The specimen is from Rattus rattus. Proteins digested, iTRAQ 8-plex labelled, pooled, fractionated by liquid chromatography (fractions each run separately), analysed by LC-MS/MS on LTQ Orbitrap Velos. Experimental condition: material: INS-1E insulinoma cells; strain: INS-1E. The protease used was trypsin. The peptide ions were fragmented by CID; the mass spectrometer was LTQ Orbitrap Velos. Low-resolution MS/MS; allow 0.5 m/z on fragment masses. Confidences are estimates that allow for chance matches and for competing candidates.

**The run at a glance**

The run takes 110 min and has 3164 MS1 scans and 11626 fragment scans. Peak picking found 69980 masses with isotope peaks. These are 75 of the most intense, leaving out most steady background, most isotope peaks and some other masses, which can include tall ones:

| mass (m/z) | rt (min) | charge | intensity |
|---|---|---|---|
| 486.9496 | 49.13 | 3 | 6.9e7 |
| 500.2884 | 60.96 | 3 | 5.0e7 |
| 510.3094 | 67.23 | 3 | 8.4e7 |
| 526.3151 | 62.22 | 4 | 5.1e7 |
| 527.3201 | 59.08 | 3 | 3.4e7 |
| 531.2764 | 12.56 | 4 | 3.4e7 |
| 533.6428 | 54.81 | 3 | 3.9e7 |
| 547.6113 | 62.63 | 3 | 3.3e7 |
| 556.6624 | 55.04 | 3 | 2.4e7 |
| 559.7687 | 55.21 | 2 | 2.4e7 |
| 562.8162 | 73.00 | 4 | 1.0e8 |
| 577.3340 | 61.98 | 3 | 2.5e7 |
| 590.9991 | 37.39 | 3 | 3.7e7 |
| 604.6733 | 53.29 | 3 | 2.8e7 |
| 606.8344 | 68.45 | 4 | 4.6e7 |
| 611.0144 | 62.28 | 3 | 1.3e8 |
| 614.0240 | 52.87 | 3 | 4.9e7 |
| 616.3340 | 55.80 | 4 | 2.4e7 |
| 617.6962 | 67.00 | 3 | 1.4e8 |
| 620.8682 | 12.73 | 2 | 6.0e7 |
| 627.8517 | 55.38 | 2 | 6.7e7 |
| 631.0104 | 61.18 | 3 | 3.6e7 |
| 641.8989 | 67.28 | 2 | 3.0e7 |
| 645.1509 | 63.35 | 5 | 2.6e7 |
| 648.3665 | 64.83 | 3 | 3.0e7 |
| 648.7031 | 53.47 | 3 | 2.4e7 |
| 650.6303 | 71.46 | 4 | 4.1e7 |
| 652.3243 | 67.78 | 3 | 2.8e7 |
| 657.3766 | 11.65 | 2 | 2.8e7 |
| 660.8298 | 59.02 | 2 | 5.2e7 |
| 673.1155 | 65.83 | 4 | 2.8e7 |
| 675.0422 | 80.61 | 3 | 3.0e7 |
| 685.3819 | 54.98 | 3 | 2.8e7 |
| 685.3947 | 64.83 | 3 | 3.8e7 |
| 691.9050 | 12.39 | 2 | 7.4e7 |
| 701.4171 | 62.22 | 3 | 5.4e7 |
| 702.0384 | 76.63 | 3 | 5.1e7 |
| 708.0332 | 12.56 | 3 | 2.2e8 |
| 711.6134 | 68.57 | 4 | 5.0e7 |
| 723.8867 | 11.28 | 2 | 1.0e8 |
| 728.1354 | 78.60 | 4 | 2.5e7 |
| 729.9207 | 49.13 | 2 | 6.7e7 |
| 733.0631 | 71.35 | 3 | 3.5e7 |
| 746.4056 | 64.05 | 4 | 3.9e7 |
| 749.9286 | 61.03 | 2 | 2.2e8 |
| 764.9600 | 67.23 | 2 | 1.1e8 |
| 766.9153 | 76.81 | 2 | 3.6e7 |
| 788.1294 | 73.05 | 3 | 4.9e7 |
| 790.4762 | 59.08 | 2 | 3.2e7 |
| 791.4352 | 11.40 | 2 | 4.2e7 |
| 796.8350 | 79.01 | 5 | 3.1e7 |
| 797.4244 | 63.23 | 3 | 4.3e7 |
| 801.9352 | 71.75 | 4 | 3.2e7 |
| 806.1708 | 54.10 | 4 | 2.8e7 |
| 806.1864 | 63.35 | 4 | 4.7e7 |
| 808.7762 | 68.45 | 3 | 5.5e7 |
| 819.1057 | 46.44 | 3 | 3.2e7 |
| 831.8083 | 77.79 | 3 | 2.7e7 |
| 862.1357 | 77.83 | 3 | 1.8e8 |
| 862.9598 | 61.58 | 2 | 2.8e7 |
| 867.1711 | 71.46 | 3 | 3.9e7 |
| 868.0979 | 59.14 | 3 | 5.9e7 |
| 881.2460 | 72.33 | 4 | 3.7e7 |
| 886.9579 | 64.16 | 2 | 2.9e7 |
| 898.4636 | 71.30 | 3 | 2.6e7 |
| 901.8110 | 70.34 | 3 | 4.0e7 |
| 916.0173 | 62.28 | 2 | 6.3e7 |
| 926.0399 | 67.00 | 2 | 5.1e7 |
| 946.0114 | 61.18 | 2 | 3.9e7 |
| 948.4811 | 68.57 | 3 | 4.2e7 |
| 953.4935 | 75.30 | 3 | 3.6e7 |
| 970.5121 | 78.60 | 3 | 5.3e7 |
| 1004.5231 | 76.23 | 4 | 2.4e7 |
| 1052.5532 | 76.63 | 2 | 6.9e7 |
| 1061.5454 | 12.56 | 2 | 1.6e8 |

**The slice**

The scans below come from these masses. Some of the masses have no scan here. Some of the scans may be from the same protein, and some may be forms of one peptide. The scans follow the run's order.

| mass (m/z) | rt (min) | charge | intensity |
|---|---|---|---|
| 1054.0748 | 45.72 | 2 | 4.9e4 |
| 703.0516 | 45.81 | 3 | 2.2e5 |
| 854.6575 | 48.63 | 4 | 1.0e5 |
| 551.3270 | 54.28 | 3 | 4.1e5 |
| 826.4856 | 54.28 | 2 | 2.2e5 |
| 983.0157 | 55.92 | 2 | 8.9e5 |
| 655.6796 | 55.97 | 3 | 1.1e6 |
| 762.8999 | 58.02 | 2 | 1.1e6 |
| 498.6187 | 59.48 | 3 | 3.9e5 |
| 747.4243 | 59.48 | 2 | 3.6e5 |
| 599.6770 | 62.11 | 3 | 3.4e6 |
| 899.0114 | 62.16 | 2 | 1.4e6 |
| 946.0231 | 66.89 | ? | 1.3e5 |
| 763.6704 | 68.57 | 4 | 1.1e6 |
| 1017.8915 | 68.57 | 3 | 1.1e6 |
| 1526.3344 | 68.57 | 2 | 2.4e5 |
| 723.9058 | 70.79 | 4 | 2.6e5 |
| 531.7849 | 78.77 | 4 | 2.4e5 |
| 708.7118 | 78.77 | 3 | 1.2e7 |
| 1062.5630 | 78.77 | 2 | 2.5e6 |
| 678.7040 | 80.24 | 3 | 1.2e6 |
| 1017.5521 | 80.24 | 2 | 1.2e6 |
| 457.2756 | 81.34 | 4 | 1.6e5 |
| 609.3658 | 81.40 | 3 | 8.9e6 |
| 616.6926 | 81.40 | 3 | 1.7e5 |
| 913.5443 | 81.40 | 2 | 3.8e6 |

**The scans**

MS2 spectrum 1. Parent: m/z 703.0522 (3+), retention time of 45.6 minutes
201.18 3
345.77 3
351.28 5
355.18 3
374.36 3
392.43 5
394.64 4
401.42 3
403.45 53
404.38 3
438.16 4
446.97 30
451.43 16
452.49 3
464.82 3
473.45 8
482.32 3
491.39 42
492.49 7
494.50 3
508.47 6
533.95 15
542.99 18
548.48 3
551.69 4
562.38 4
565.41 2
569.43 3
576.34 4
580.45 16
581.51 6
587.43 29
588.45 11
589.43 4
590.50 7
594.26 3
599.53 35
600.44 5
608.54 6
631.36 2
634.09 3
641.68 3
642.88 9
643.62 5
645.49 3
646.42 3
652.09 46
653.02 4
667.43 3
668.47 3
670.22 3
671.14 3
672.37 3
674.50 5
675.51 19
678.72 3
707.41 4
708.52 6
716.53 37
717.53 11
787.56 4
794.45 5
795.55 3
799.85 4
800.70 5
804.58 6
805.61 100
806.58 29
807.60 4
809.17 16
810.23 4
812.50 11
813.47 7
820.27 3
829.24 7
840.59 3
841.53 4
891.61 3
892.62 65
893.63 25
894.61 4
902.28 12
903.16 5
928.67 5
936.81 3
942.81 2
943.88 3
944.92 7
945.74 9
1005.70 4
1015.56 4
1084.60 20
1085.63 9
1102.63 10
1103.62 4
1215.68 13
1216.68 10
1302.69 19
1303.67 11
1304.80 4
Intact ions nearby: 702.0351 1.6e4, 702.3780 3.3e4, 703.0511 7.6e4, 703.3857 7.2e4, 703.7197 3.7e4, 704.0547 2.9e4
Proposed peptides:
  [iTRAQ8plex]-SVPGAPDSSLSPQEK[iTRAQ8plex], 99%
From: tRNA 4-demethylwyosine synthase (AdoMet-dependent) (Tyw1, A0ABZ3NNP0, Rattus norvegicus)
Annotated peaks:
ion	m/z
b1	392.43
y4^2+	403.45
y5^2+	446.97
y1	451.43
y1 isotope	452.49
b7^2+	464.82
b2-H2O	473.45
b2	491.39
b2 isotope	492.49
b9-H2O^2+	542.99
y2-H2O	562.38
y2	580.45
y2 isotope	581.51
y8^2+	590.50
b10-H2O^2+	599.53
b11-H2O^2+	642.88
b4	645.49
b11^2+	652.09
y3	708.52
b5	716.53
b5 isotope	717.53
y4-H2O	787.56
y4	805.61
y4 isotope	806.58
y13^2+	809.17
y5	892.62
y5 isotope	893.63
b7	928.67
y6	1005.70
b8	1015.56
b9-H2O	1084.60
b9-H2O isotope	1085.63
b9	1102.63
b9 isotope	1103.62
b10	1215.68
b10 isotope	1216.68
b11	1302.69
b11 isotope	1303.67

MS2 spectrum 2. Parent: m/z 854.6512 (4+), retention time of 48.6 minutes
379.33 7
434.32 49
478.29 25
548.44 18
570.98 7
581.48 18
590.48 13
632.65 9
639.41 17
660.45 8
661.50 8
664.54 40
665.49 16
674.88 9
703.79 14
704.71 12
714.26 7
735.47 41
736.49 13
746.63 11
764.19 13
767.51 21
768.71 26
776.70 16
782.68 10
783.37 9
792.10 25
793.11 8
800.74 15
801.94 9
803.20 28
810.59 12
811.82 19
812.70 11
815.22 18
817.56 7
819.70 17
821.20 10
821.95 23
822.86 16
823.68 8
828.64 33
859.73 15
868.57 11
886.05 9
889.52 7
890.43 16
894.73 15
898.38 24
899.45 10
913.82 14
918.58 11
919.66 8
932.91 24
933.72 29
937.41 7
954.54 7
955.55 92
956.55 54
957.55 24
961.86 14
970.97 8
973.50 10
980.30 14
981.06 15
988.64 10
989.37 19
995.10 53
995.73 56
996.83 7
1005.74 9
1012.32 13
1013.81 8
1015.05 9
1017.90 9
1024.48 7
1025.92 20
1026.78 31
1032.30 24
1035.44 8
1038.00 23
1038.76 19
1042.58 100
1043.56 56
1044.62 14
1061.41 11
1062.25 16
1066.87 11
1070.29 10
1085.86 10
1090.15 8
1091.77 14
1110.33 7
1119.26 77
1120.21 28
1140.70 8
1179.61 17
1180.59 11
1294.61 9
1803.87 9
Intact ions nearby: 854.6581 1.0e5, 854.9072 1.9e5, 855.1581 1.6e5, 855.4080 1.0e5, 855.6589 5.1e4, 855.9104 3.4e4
Proposed peptides:
  [iTRAQ8plex]-EPERPVQHEESIEGEADHSGYAGEVGFR, 90%
From: Ubiquitin recognition factor in ER-associated degradation protein 1 (Ufd1, Q9ES53, Rattus norvegicus)
Annotated peaks:
ion	m/z
y3	379.33
b1	434.32
y4 or y9^2+	478.29
b7^2+	570.98
b8^2+	639.41
b3	660.45
y6	664.54
y6 isotope	665.49
y7	735.47
y7 isotope	736.49
b10^2+	768.71
y15^2+	776.70
b12^2+	868.57
y8	898.38
y8 isotope	899.45
y9	955.55
y9 isotope	956.55
y27^3+	995.10
y19^2+	1005.74
y10-H2O	1024.48
y10	1042.58
y10 isotope	1043.56
y20^2+	1070.29
b17-H2O^2+	1110.33
b17^2+	1119.26
b7	1140.70
y11	1179.61
y11 isotope	1180.59
y12	1294.61

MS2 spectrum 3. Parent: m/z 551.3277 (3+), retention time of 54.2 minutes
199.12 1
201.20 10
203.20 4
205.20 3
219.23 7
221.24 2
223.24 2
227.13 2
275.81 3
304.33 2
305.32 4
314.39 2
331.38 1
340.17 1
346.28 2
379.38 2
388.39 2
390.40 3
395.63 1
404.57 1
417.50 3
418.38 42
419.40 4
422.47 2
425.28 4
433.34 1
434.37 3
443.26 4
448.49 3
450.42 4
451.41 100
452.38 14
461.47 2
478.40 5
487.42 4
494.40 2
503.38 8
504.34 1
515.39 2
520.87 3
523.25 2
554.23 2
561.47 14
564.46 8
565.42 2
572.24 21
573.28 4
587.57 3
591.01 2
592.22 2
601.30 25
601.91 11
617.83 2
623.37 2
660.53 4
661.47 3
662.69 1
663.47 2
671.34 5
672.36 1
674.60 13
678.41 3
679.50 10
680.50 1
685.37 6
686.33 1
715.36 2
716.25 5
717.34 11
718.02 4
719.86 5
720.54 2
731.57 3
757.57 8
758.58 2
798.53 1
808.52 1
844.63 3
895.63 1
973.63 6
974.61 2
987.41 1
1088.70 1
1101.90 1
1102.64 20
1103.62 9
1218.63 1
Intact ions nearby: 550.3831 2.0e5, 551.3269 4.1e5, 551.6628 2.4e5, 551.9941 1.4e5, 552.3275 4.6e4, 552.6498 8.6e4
Proposed peptides:
  [iTRAQ8plex]-LLPESEEVK[iTRAQ8plex], 99%
From: FH2 domain-containing protein 1 (Fhdc1, D3ZL83, Rattus norvegicus)
Annotated peaks:
ion	m/z
y2^2+	275.81
a1	390.40
b1	418.38
b1 isotope	419.40
y1-NH3	434.37
y5^2+	448.49
y1	451.41
y1 isotope	452.38
b6-H2O^2+	478.40
b6^2+	487.42
a2	503.38
y7^2+	561.47
b8^2+	601.30
y8^2+	617.83
y3	679.50
y3 isotope	680.50
b4	757.57
b4 isotope	758.58
y4	808.52
b5	844.63
b6	973.63
b6 isotope	974.61
b7	1102.64
b7 isotope	1103.62

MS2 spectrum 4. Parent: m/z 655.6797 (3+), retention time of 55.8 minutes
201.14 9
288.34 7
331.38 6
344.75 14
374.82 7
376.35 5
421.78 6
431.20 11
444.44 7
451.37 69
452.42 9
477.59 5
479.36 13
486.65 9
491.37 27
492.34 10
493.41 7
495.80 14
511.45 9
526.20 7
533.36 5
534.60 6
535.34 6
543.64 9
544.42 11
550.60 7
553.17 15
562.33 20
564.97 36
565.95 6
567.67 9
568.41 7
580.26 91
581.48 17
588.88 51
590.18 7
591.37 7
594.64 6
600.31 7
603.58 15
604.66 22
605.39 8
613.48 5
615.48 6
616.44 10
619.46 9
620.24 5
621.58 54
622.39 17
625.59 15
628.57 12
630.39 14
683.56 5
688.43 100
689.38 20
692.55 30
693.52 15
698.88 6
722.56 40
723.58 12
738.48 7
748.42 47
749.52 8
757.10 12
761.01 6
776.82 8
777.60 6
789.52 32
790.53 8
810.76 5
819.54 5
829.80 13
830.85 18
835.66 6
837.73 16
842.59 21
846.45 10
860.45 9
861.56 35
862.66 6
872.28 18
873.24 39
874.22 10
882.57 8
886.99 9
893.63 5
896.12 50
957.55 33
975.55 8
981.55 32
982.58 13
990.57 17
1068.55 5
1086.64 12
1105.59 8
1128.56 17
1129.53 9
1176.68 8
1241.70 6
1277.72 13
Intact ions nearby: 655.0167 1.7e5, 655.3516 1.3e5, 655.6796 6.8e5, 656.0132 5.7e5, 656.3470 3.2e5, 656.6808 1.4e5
Proposed peptides:
  [iTRAQ8plex]-TSSPALEDATPM[Oxidation]LGVR, 99%
From: Formin homology 2 domain containing 3 (Fhod3, F1LRX2, Rattus norvegicus)
Annotated peaks:
ion	m/z
y3	331.38
y6^2+	344.75
y8-H2O^2+	421.78
y8^2+ or b6^2+	431.20
y4	444.44
y9-H2O^2+	479.36
y10^2+ or b8^2+	553.17
b3-H2O	562.33
b3	580.26
b9^2+	588.88
y11-H2O^2+	600.31
b10-H2O^2+	630.39
y6	688.43
y6 isotope	689.38
b5	748.42
b5 isotope	749.52
y7	789.52
y7 isotope	790.53
b14^2+	846.45
y8	860.45
b6	861.56
b6 isotope	862.66
b15-H2O^2+	886.99
b15^2+	896.12
y9	975.55
b7	990.57
b8	1105.59
b9	1176.68
b10	1277.72

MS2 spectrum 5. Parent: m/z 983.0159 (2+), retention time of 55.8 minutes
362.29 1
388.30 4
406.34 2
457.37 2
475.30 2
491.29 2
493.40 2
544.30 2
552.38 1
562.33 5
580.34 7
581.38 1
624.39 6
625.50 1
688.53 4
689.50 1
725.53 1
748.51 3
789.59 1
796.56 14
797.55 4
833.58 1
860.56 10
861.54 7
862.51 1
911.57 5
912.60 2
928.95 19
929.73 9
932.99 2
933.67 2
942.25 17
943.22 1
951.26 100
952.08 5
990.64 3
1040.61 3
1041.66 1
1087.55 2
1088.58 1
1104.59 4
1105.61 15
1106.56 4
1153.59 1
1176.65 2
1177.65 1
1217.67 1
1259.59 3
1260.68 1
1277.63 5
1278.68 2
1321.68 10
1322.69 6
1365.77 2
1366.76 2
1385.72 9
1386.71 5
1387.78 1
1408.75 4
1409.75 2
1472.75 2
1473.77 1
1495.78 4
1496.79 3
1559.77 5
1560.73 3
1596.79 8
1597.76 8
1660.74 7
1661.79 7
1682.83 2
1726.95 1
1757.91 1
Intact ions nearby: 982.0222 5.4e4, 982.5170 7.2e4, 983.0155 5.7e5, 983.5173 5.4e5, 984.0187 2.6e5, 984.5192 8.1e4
The same neutral mass as scan 4, at another charge and at about the same time. Recurring here: that scan's b5, b6, b7, b8, b9, b10, y6 and y8.
Proposed peptides:
  [iTRAQ8plex]-TSSPALEDATPM[Oxidation]LGVR, 99%
From: Formin homology 2 domain containing 3 (Fhod3, F1LRX2, Rattus norvegicus)
Annotated peaks:
ion	m/z
b3-H2O	562.33
b3	580.34
b3 isotope	581.38
y6	688.53
y6 isotope	689.50
b5	748.51
y8	860.56
b6	861.54
b6 isotope	862.51
b7	990.64
y10	1104.59
b8	1105.61
b8 isotope	1106.56
b9	1176.65
b9 isotope	1177.65
b10-H2O	1259.59
b10-H2O isotope	1260.68
b10	1277.63
b10 isotope	1278.68
y13	1385.72
y13 isotope	1386.71
y14	1472.75
y14 isotope	1473.77
y15	1559.77
y15 isotope	1560.73

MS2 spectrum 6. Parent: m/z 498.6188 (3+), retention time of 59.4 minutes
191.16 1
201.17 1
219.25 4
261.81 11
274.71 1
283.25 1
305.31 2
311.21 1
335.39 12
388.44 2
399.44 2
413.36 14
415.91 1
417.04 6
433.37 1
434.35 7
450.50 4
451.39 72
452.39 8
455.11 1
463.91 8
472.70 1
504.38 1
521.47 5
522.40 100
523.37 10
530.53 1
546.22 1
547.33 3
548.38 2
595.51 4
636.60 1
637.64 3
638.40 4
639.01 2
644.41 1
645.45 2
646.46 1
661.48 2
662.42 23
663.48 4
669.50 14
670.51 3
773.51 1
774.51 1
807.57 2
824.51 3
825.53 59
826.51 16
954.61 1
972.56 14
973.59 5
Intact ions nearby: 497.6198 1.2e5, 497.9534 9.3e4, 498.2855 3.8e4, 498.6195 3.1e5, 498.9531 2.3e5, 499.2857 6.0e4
Proposed peptides:
  [iTRAQ8plex]-ELN[Deamidated]YFAK[iTRAQ8plex], 90%
From: Phosphoglycerate kinase 1 (Pgk1, P16617, Rattus norvegicus)
Annotated peaks:
ion	m/z
y2^2+	261.81
y3^2+	335.39
b4^2+	413.36
y4^2+	417.04
y1	451.39
y1 isotope	452.39
y2	522.40
y2 isotope	523.37
b2	547.33
b3	662.42
b3 isotope	663.48
y3	669.50
y3 isotope	670.51
b4-H2O	807.57
b4	825.53
b4 isotope	826.51
b5	972.56
b5 isotope	973.59

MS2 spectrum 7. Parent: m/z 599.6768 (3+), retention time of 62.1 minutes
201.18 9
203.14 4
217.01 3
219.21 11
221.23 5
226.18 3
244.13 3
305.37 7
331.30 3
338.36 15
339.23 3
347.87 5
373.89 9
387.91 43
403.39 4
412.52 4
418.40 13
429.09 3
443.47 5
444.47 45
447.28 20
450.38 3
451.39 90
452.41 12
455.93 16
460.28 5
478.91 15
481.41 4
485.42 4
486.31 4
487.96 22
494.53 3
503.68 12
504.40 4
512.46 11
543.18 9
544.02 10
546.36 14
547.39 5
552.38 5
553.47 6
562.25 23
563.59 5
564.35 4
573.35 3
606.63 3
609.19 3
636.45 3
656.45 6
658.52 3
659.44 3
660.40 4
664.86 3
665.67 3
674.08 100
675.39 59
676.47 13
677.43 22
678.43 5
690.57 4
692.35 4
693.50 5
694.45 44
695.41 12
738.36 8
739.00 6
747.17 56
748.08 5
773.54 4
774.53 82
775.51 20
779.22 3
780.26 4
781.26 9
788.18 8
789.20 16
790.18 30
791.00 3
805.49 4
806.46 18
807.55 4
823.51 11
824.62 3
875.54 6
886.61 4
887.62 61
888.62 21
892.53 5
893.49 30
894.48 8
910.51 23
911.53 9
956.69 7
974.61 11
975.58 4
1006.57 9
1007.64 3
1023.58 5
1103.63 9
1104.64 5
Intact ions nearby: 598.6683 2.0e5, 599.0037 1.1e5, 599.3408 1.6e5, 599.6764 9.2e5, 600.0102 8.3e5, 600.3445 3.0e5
Proposed peptides:
  [iTRAQ8plex]-LQEVLSENEK[iTRAQ8plex], 99%
From: Structural maintenance of chromosomes protein (Smc2, D4A5Q2, Rattus norvegicus)
Annotated peaks:
ion	m/z
b3^2+	338.36
b4^2+	387.91
b1	418.40
b5^2+	444.47
y1	451.39
y1 isotope	452.41
y5^2+	455.93
b6-H2O^2+	478.91
b6^2+	487.96
y6^2+	512.46
b2	546.36
b2 isotope	547.39
b7^2+	552.38
y7^2+ or y2-H2O	562.25
b9^2+	674.08
b3	675.39
y3-NH3	677.43
y3-NH3 isotope	678.43
y9^2+	690.57
y3	694.45
y3 isotope	695.41
b4	774.53
b4 isotope	775.51
y4-H2O	805.49
y4-NH3	806.46
y4-NH3 isotope	807.55
y4	823.51
y4 isotope	824.62
b5	887.62
b5 isotope	888.62
y5-NH3	893.49
y5-NH3 isotope	894.48
y5	910.51
y5 isotope	911.53
b6	974.61
b6 isotope	975.58
y6-NH3	1006.57
y6-NH3 isotope	1007.64
y6	1023.58
b7	1103.63

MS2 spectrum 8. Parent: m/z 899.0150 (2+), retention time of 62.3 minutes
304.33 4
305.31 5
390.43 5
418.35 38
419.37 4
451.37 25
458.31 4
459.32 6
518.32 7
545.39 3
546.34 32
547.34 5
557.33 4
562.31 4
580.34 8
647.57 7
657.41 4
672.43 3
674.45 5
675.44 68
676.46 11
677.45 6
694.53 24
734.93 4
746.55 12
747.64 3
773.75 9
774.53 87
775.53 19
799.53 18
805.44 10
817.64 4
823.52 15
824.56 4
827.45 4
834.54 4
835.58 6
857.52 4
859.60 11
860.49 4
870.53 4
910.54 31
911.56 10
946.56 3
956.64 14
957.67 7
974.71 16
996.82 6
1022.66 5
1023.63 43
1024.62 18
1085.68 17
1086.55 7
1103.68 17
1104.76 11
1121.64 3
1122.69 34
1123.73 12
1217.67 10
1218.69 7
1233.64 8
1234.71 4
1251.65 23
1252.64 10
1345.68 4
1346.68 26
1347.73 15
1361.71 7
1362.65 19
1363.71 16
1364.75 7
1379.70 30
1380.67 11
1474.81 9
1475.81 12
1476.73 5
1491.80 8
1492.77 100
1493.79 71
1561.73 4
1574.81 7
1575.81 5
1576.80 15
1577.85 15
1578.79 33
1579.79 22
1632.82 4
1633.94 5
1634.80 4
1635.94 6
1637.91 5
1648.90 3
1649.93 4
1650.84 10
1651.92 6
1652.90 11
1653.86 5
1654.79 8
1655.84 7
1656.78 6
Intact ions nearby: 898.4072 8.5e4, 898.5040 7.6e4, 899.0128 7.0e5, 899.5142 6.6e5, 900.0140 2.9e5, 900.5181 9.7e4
The same neutral mass as scan 7, at another charge and at about the same time. Recurring here: that scan's b4, b6, b7, y1, y3, y4, y5 and y6.
Proposed peptides:
  [iTRAQ8plex]-LQEVLSENEK[iTRAQ8plex], 99%
From: Structural maintenance of chromosomes protein (Smc2, D4A5Q2, Rattus norvegicus)
Annotated peaks:
ion	m/z
a1	390.43
b1	418.35
b1 isotope	419.37
y1	451.37
a2	518.32
b2	546.34
b2 isotope	547.34
y2	580.34
a3	647.57
b3-H2O	657.41
b3	675.44
y3	694.53
a4	746.55
b4	774.53
b4 isotope	775.53
y4-H2O	805.44
y4	823.52
y4 isotope	824.56
a5	859.60
b5-NH3	870.53
y5	910.54
y5 isotope	911.56
b6-H2O	956.64
b6	974.71
y6	1023.63
y6 isotope	1024.62
b7-H2O	1085.68
b7-H2O isotope	1086.55
b7	1103.68
b7 isotope	1104.76
y7	1122.69
y7 isotope	1123.73
b8	1217.67
b8 isotope	1218.69
y8-H2O	1233.64
y8	1251.65
y8 isotope	1252.64
b9	1346.68
b9 isotope	1347.73
y9-H2O	1361.71
y9	1379.70
y9 isotope	1380.67

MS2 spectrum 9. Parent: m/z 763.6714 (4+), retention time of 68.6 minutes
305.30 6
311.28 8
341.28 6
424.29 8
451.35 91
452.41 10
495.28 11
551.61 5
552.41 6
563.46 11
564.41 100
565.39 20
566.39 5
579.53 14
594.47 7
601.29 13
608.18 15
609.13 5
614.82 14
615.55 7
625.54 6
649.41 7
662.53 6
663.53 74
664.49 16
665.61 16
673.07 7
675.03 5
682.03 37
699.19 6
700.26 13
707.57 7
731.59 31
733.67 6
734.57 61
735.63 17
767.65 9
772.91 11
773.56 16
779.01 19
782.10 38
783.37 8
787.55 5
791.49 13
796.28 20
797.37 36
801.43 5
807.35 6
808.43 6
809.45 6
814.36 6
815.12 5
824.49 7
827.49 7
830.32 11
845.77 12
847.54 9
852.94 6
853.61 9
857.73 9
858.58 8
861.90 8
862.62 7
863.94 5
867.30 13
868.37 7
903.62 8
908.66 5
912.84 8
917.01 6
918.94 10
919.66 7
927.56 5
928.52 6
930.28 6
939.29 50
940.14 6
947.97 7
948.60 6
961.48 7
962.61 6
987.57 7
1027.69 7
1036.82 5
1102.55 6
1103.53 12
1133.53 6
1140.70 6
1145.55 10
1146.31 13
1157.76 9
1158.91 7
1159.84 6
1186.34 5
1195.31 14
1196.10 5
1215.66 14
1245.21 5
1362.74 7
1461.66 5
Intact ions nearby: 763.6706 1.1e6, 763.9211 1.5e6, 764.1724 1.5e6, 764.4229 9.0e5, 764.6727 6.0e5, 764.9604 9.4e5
Proposed peptides:
  [Acetyl]-ASEK[iTRAQ8plex]PQDLM[Oxidation]VTC[Carbamidomethyl]TAPVNIAVIK[iTRAQ8plex], 99%
From: Diphosphomevalonate decarboxylase (Mvd, Q62967, Rattus norvegicus)
Annotated peaks:
ion	m/z
y5^2+	424.29
y1	451.35
y1 isotope	452.41
y2	564.41
y2 isotope	565.39
y8^2+	579.53
y3	663.53
y3 isotope	664.49
b9^2+	682.03
b10^2+	731.59
y4	734.57
y4 isotope	735.63
b11-H2O^2+	772.91
b11^2+	782.10
y12^2+	796.28
y13^2+	845.77
y5	847.54
b12^2+	861.90
y14^2+	918.94
b14^2+	947.97
b6	987.57
b7	1102.55
b17^2+	1103.53
y18^2+	1145.55
y8	1157.76
y8 isotope	1158.91
b19^2+	1195.31
b8	1215.66
b9	1362.74

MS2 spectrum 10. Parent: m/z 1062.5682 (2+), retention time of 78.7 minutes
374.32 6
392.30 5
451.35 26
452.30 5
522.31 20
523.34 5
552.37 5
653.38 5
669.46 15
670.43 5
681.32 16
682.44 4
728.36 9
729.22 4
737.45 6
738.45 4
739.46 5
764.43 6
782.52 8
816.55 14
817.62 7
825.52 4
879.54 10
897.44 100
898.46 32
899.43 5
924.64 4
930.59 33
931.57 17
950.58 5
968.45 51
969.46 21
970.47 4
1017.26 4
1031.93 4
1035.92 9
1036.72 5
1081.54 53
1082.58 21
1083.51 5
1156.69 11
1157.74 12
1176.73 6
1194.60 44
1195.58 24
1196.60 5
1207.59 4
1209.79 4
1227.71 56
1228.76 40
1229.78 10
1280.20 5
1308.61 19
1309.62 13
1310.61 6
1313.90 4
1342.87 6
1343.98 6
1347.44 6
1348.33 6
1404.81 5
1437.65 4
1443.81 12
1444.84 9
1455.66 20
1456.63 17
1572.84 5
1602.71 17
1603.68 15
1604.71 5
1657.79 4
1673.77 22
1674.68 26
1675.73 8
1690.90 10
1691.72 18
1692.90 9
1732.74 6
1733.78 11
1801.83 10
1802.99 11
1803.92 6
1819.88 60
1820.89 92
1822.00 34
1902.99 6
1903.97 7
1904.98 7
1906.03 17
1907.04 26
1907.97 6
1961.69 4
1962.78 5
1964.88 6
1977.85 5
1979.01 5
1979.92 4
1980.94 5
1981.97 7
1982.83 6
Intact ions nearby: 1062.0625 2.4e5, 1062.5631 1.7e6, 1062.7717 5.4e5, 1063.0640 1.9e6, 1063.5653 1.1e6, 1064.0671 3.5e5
Proposed peptides:
  [iTRAQ8plex]-SC[Carbamidomethyl]ETDALINFFAK[iTRAQ8plex], 99%
From: SEC24 homolog D, COPII coat complex component (ENSRNOG00000070921, A0A8I6AII2, Rattus norvegicus)
Annotated peaks:
ion	m/z
b1	392.30
y1	451.35
y1 isotope	452.30
y2	522.31
y2 isotope	523.34
b2	552.37
a3	653.38
y3	669.46
y3 isotope	670.43
b3	681.32
b3 isotope	682.44
b4-H2O	764.43
y4	816.55
y4 isotope	817.62
b5	897.44
b5 isotope	898.46
y5	930.59
y5 isotope	931.57
b6	968.45
b6 isotope	969.46
b7	1081.54
b7 isotope	1082.58
y7	1156.69
b8-H2O	1176.73
b8	1194.60
b8 isotope	1195.58
y8-H2O	1209.79
y8	1227.71
y8 isotope	1228.76
b9	1308.61
b9 isotope	1309.62
y9	1342.87
b10-H2O	1437.65
y10	1443.81
y10 isotope	1444.84
b10	1455.66
b10 isotope	1456.63
y11	1572.84
b11	1602.71
b11 isotope	1603.68
b12	1673.77
b12 isotope	1674.68

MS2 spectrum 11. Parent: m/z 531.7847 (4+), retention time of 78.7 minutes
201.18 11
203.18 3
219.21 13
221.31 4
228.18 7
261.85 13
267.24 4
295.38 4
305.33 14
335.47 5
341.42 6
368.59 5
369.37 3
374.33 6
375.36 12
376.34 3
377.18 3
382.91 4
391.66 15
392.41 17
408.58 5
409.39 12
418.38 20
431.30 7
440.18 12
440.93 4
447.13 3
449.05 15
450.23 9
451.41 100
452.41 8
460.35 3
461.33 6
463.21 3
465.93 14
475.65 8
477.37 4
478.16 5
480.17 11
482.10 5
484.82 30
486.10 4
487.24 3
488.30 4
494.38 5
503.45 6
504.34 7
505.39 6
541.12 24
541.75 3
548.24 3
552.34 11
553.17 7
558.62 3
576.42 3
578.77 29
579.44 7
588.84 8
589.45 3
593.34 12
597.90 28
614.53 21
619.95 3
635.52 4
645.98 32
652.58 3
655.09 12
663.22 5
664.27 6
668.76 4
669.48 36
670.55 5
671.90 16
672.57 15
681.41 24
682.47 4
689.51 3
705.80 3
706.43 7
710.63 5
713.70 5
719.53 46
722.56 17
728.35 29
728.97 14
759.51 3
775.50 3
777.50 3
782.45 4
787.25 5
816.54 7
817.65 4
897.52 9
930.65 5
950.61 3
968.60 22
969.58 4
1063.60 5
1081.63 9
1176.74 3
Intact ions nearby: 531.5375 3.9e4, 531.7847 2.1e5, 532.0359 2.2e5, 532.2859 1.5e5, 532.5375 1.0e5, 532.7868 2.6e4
Same neutral mass as scan 10, in a different charge state and at about the same time. The peaks in common include scan 10's b3, b5, b6, b7, y1, y3, y4 and y5.
Proposed peptides:
  [iTRAQ8plex]-SC[Carbamidomethyl]ETDALINFFAK[iTRAQ8plex], 99%
From: SEC24 homolog D, COPII coat complex component (ENSRNOG00000070921, A0A8I6AII2, Rattus norvegicus)
Annotated peaks:
ion	m/z
y2^2+	261.85
b1	392.41
y1	451.41
y1 isotope	452.41
y5^2+	465.93
b6^2+	484.82
b2	552.34
y7^2+	578.77
b8^2+	597.90
y8^2+	614.53
b9-H2O^2+	645.98
b9^2+	655.09
y3	669.48
y3 isotope	670.55
y9^2+	671.90
b3	681.41
b3 isotope	682.47
b10-H2O^2+	719.53
y10^2+	722.56
b10^2+	728.35
b4	782.45
y4	816.54
y4 isotope	817.65
b5	897.52
y5	930.65
b6	968.60
b6 isotope	969.58
b7-H2O	1063.60
b7	1081.63

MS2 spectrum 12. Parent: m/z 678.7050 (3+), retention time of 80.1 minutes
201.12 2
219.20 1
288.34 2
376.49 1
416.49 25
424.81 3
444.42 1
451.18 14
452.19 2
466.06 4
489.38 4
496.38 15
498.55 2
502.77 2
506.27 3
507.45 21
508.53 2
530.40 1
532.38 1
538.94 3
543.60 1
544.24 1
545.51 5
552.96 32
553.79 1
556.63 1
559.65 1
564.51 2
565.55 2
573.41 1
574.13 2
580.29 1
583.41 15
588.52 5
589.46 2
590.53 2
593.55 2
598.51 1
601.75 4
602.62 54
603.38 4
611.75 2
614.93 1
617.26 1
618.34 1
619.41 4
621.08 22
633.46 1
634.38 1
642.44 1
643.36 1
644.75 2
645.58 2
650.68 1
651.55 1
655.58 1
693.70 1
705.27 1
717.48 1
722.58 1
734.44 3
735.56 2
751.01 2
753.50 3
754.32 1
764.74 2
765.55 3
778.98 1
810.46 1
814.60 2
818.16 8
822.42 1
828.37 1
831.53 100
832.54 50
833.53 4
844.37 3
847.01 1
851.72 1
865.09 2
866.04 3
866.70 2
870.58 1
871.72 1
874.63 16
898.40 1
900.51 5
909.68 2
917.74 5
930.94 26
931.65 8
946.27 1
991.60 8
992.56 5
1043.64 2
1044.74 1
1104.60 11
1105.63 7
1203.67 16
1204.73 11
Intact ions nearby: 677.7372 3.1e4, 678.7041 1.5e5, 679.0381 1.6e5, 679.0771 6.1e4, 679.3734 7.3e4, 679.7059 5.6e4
Proposed peptides:
  [iTRAQ8plex]-ALVENC[Carbamidomethyl]LVPDLW[Dioxidation]IR, 90%
From: Spliceosome associated factor 3, U4/U6 recycling protein (Sart3, D3ZAS8, Rattus norvegicus)
Annotated peaks:
ion	m/z
y6^2+ or b5^2+	416.49
y7^2+	466.06
b2	489.38
b6^2+	496.38
y3	506.27
b7^2+	552.96
b3	588.52
b3 isotope	589.46
y9^2+ or b8^2+	602.62
y4	619.41
y5	734.44
y6 or b5	831.53
b12-H2O^2+	865.09
b13^2+	930.94
b6	991.60
b6 isotope	992.56
b7	1104.60
b7 isotope	1105.63
y9 or b8	1203.67

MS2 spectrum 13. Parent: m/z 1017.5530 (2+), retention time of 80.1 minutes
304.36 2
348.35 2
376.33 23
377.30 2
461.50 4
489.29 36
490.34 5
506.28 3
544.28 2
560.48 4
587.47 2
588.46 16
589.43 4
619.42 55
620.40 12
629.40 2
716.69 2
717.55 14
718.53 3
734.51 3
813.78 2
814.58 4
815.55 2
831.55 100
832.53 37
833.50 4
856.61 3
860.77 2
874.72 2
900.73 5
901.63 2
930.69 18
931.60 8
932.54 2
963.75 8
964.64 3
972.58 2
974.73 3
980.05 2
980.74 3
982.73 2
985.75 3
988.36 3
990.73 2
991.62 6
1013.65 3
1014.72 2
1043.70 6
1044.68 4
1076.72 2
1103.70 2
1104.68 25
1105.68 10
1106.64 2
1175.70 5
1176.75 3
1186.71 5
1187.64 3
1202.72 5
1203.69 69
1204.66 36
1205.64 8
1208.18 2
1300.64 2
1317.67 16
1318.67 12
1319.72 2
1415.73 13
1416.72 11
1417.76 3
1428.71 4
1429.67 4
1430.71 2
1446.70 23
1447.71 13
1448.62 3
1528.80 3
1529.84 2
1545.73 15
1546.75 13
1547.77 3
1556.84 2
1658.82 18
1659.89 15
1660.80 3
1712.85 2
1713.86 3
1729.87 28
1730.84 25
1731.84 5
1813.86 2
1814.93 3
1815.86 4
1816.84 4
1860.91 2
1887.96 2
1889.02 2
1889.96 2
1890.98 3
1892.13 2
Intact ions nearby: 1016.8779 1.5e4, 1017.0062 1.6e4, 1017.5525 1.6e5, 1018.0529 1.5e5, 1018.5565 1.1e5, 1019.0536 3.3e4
The same neutral mass as scan 12, in a different charge state and at about the same time. Recurring here: scan 12's b3, b6, b7, y3, y4 and y5.
Proposed peptides:
  [iTRAQ8plex]-ALVENC[Carbamidomethyl]LVPDLW[Dioxidation]IR, 85%
From: Spliceosome associated factor 3, U4/U6 recycling protein (Sart3, D3ZAS8, Rattus norvegicus)
Annotated peaks:
ion	m/z
a1	348.35
b1	376.33
b1 isotope	377.30
a2	461.50
b2 or y3-NH3	489.29
y3	506.28
a3	560.48
b3	588.46
b3 isotope	589.43
y4	619.42
y4 isotope	620.40
b4	717.55
b4 isotope	718.53
y5	734.51
b5 or y6	831.55
y7	930.69
y7 isotope	931.60
b6	991.62
y8	1043.70
y8 isotope	1044.68
a7	1076.72
b7	1104.68
b7 isotope	1105.68
a8	1175.70
y9	1203.69
y9 isotope	1204.66
y10	1317.67
y10 isotope	1318.67
b10	1415.73
b10 isotope	1416.72
y11-H2O	1428.71
y11	1446.70
y11 isotope	1447.71
y12	1545.73
y12 isotope	1546.75
y13	1658.82
y13 isotope	1659.89
b12-NH3	1729.87
b12-NH3 isotope	1730.84

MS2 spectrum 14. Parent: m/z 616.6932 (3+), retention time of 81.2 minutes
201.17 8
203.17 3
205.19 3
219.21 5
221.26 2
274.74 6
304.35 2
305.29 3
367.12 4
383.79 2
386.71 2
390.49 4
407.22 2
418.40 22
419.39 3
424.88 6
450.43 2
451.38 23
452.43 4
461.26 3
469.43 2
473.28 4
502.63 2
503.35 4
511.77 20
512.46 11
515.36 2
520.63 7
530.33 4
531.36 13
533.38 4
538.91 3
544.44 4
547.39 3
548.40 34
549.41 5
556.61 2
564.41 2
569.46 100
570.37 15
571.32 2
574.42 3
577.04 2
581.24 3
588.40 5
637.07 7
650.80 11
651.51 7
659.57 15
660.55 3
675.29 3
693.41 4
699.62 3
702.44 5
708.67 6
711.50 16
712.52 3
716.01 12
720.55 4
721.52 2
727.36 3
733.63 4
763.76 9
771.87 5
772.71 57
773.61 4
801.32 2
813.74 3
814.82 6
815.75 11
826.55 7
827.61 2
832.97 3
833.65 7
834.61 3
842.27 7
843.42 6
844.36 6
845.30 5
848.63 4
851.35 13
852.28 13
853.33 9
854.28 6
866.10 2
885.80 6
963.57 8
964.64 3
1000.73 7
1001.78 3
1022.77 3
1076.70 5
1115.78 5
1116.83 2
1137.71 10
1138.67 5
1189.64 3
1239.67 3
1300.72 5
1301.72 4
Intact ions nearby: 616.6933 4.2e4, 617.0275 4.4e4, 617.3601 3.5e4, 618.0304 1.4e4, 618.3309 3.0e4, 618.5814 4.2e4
Proposed peptides: not identified

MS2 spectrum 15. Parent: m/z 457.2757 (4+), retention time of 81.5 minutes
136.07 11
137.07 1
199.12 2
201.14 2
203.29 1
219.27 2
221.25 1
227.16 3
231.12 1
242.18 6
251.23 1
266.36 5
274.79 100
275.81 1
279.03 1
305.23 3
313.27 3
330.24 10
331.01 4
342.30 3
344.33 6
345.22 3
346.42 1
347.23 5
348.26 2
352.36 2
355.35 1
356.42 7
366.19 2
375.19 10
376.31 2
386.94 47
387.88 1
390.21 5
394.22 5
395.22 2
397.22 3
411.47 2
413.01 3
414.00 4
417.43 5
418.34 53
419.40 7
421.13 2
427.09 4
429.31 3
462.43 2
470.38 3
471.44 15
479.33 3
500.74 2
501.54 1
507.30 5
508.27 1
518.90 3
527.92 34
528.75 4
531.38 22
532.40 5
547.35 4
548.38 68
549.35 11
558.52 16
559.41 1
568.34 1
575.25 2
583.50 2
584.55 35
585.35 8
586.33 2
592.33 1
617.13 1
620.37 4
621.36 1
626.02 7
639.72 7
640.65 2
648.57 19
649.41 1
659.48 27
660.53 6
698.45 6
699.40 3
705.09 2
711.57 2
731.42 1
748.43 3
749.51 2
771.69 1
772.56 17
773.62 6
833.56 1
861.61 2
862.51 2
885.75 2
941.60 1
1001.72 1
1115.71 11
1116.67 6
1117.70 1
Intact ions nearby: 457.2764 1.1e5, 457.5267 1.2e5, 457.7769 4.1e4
Proposed peptides:
  [iTRAQ8plex]-IIQLLDDYPK[iTRAQ8plex], 99%
From: Large ribosomal subunit protein uL10 (Rplp0, P19945, Rattus norvegicus)
Annotated peaks:
ion	m/z
immonium Y	136.07
y2^2+	274.79
b3^2+	330.24
b4^2+	386.94
b1	418.34
b1 isotope	419.40
y5^2+	471.44
y6^2+	527.92
b2	531.38
b2 isotope	532.40
y2	548.38
y2 isotope	549.35
b7^2+	558.52
y7^2+	584.55
y8^2+	648.57
b3	659.48
b3 isotope	660.53
y9^2+	705.09
b4	772.56
b4 isotope	773.62
b5	885.75
b7	1115.71
b7 isotope	1116.67

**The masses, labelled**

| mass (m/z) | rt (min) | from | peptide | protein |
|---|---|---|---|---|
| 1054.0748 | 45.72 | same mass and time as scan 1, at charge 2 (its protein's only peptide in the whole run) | [iTRAQ8plex]-SVPGAPDSSLSPQEK[iTRAQ8plex] | Tyw1 (rests on one peptide) |
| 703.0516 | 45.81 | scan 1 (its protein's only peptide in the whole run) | [iTRAQ8plex]-SVPGAPDSSLSPQEK[iTRAQ8plex] | Tyw1 (rests on one peptide) |
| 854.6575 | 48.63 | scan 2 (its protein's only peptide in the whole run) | [iTRAQ8plex]-EPERPVQHEESIEGEADHSGYAGEVGFR | Ufd1 (rests on one peptide) |
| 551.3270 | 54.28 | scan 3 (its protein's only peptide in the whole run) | [iTRAQ8plex]-LLPESEEVK[iTRAQ8plex] | Fhdc1 (rests on one peptide) |
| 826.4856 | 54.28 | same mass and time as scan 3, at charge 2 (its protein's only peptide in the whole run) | [iTRAQ8plex]-LLPESEEVK[iTRAQ8plex] | Fhdc1 (rests on one peptide) |
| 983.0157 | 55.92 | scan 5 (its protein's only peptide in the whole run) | [iTRAQ8plex]-TSSPALEDATPM[Oxidation]LGVR | Fhod3 (rests on one peptide) |
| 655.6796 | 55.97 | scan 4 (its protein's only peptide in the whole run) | [iTRAQ8plex]-TSSPALEDATPM[Oxidation]LGVR | Fhod3 (rests on one peptide) |
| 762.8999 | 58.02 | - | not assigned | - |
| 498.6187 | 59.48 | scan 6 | [iTRAQ8plex]-ELN[Deamidated]YFAK[iTRAQ8plex] | Pgk1 |
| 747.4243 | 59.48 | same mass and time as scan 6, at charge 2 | [iTRAQ8plex]-ELN[Deamidated]YFAK[iTRAQ8plex] | Pgk1 |
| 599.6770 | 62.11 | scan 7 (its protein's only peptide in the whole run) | [iTRAQ8plex]-LQEVLSENEK[iTRAQ8plex] | Smc2 (rests on one peptide) |
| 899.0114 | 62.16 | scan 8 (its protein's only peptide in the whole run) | [iTRAQ8plex]-LQEVLSENEK[iTRAQ8plex] | Smc2 (rests on one peptide) |
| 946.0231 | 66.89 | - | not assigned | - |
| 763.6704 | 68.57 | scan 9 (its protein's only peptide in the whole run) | [Acetyl]-ASEK[iTRAQ8plex]PQDLM[Oxidation]VTC[Carbamidomethyl]TAPVNIAVIK[iTRAQ8plex] | Mvd (rests on one peptide) |
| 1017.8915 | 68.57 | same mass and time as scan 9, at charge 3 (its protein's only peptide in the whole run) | [Acetyl]-ASEK[iTRAQ8plex]PQDLM[Oxidation]VTC[Carbamidomethyl]TAPVNIAVIK[iTRAQ8plex] | Mvd (rests on one peptide) |
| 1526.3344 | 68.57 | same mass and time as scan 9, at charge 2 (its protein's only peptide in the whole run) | [Acetyl]-ASEK[iTRAQ8plex]PQDLM[Oxidation]VTC[Carbamidomethyl]TAPVNIAVIK[iTRAQ8plex] | Mvd (rests on one peptide) |
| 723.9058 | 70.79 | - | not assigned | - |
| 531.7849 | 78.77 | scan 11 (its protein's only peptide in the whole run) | [iTRAQ8plex]-SC[Carbamidomethyl]ETDALINFFAK[iTRAQ8plex] | SEC24 homolog D, COPII coat complex component (A0A8I6AII2) (rests on one peptide) |
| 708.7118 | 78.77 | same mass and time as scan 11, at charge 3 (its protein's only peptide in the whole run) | [iTRAQ8plex]-SC[Carbamidomethyl]ETDALINFFAK[iTRAQ8plex] | SEC24 homolog D, COPII coat complex component (A0A8I6AII2) (rests on one peptide) |
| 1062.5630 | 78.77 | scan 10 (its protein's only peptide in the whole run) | [iTRAQ8plex]-SC[Carbamidomethyl]ETDALINFFAK[iTRAQ8plex] | SEC24 homolog D, COPII coat complex component (A0A8I6AII2) (rests on one peptide) |
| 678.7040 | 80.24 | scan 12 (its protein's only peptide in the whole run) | [iTRAQ8plex]-ALVENC[Carbamidomethyl]LVPDLW[Dioxidation]IR | Sart3 (rests on one peptide) |
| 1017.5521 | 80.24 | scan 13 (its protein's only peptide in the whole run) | [iTRAQ8plex]-ALVENC[Carbamidomethyl]LVPDLW[Dioxidation]IR | Sart3 (rests on one peptide) |
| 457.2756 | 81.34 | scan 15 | [iTRAQ8plex]-IIQLLDDYPK[iTRAQ8plex] | Rplp0 |
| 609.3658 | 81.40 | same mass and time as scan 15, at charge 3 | [iTRAQ8plex]-IIQLLDDYPK[iTRAQ8plex] | Rplp0 |
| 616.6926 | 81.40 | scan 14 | not assigned | - |
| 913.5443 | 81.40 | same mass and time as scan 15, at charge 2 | [iTRAQ8plex]-IIQLLDDYPK[iTRAQ8plex] | Rplp0 |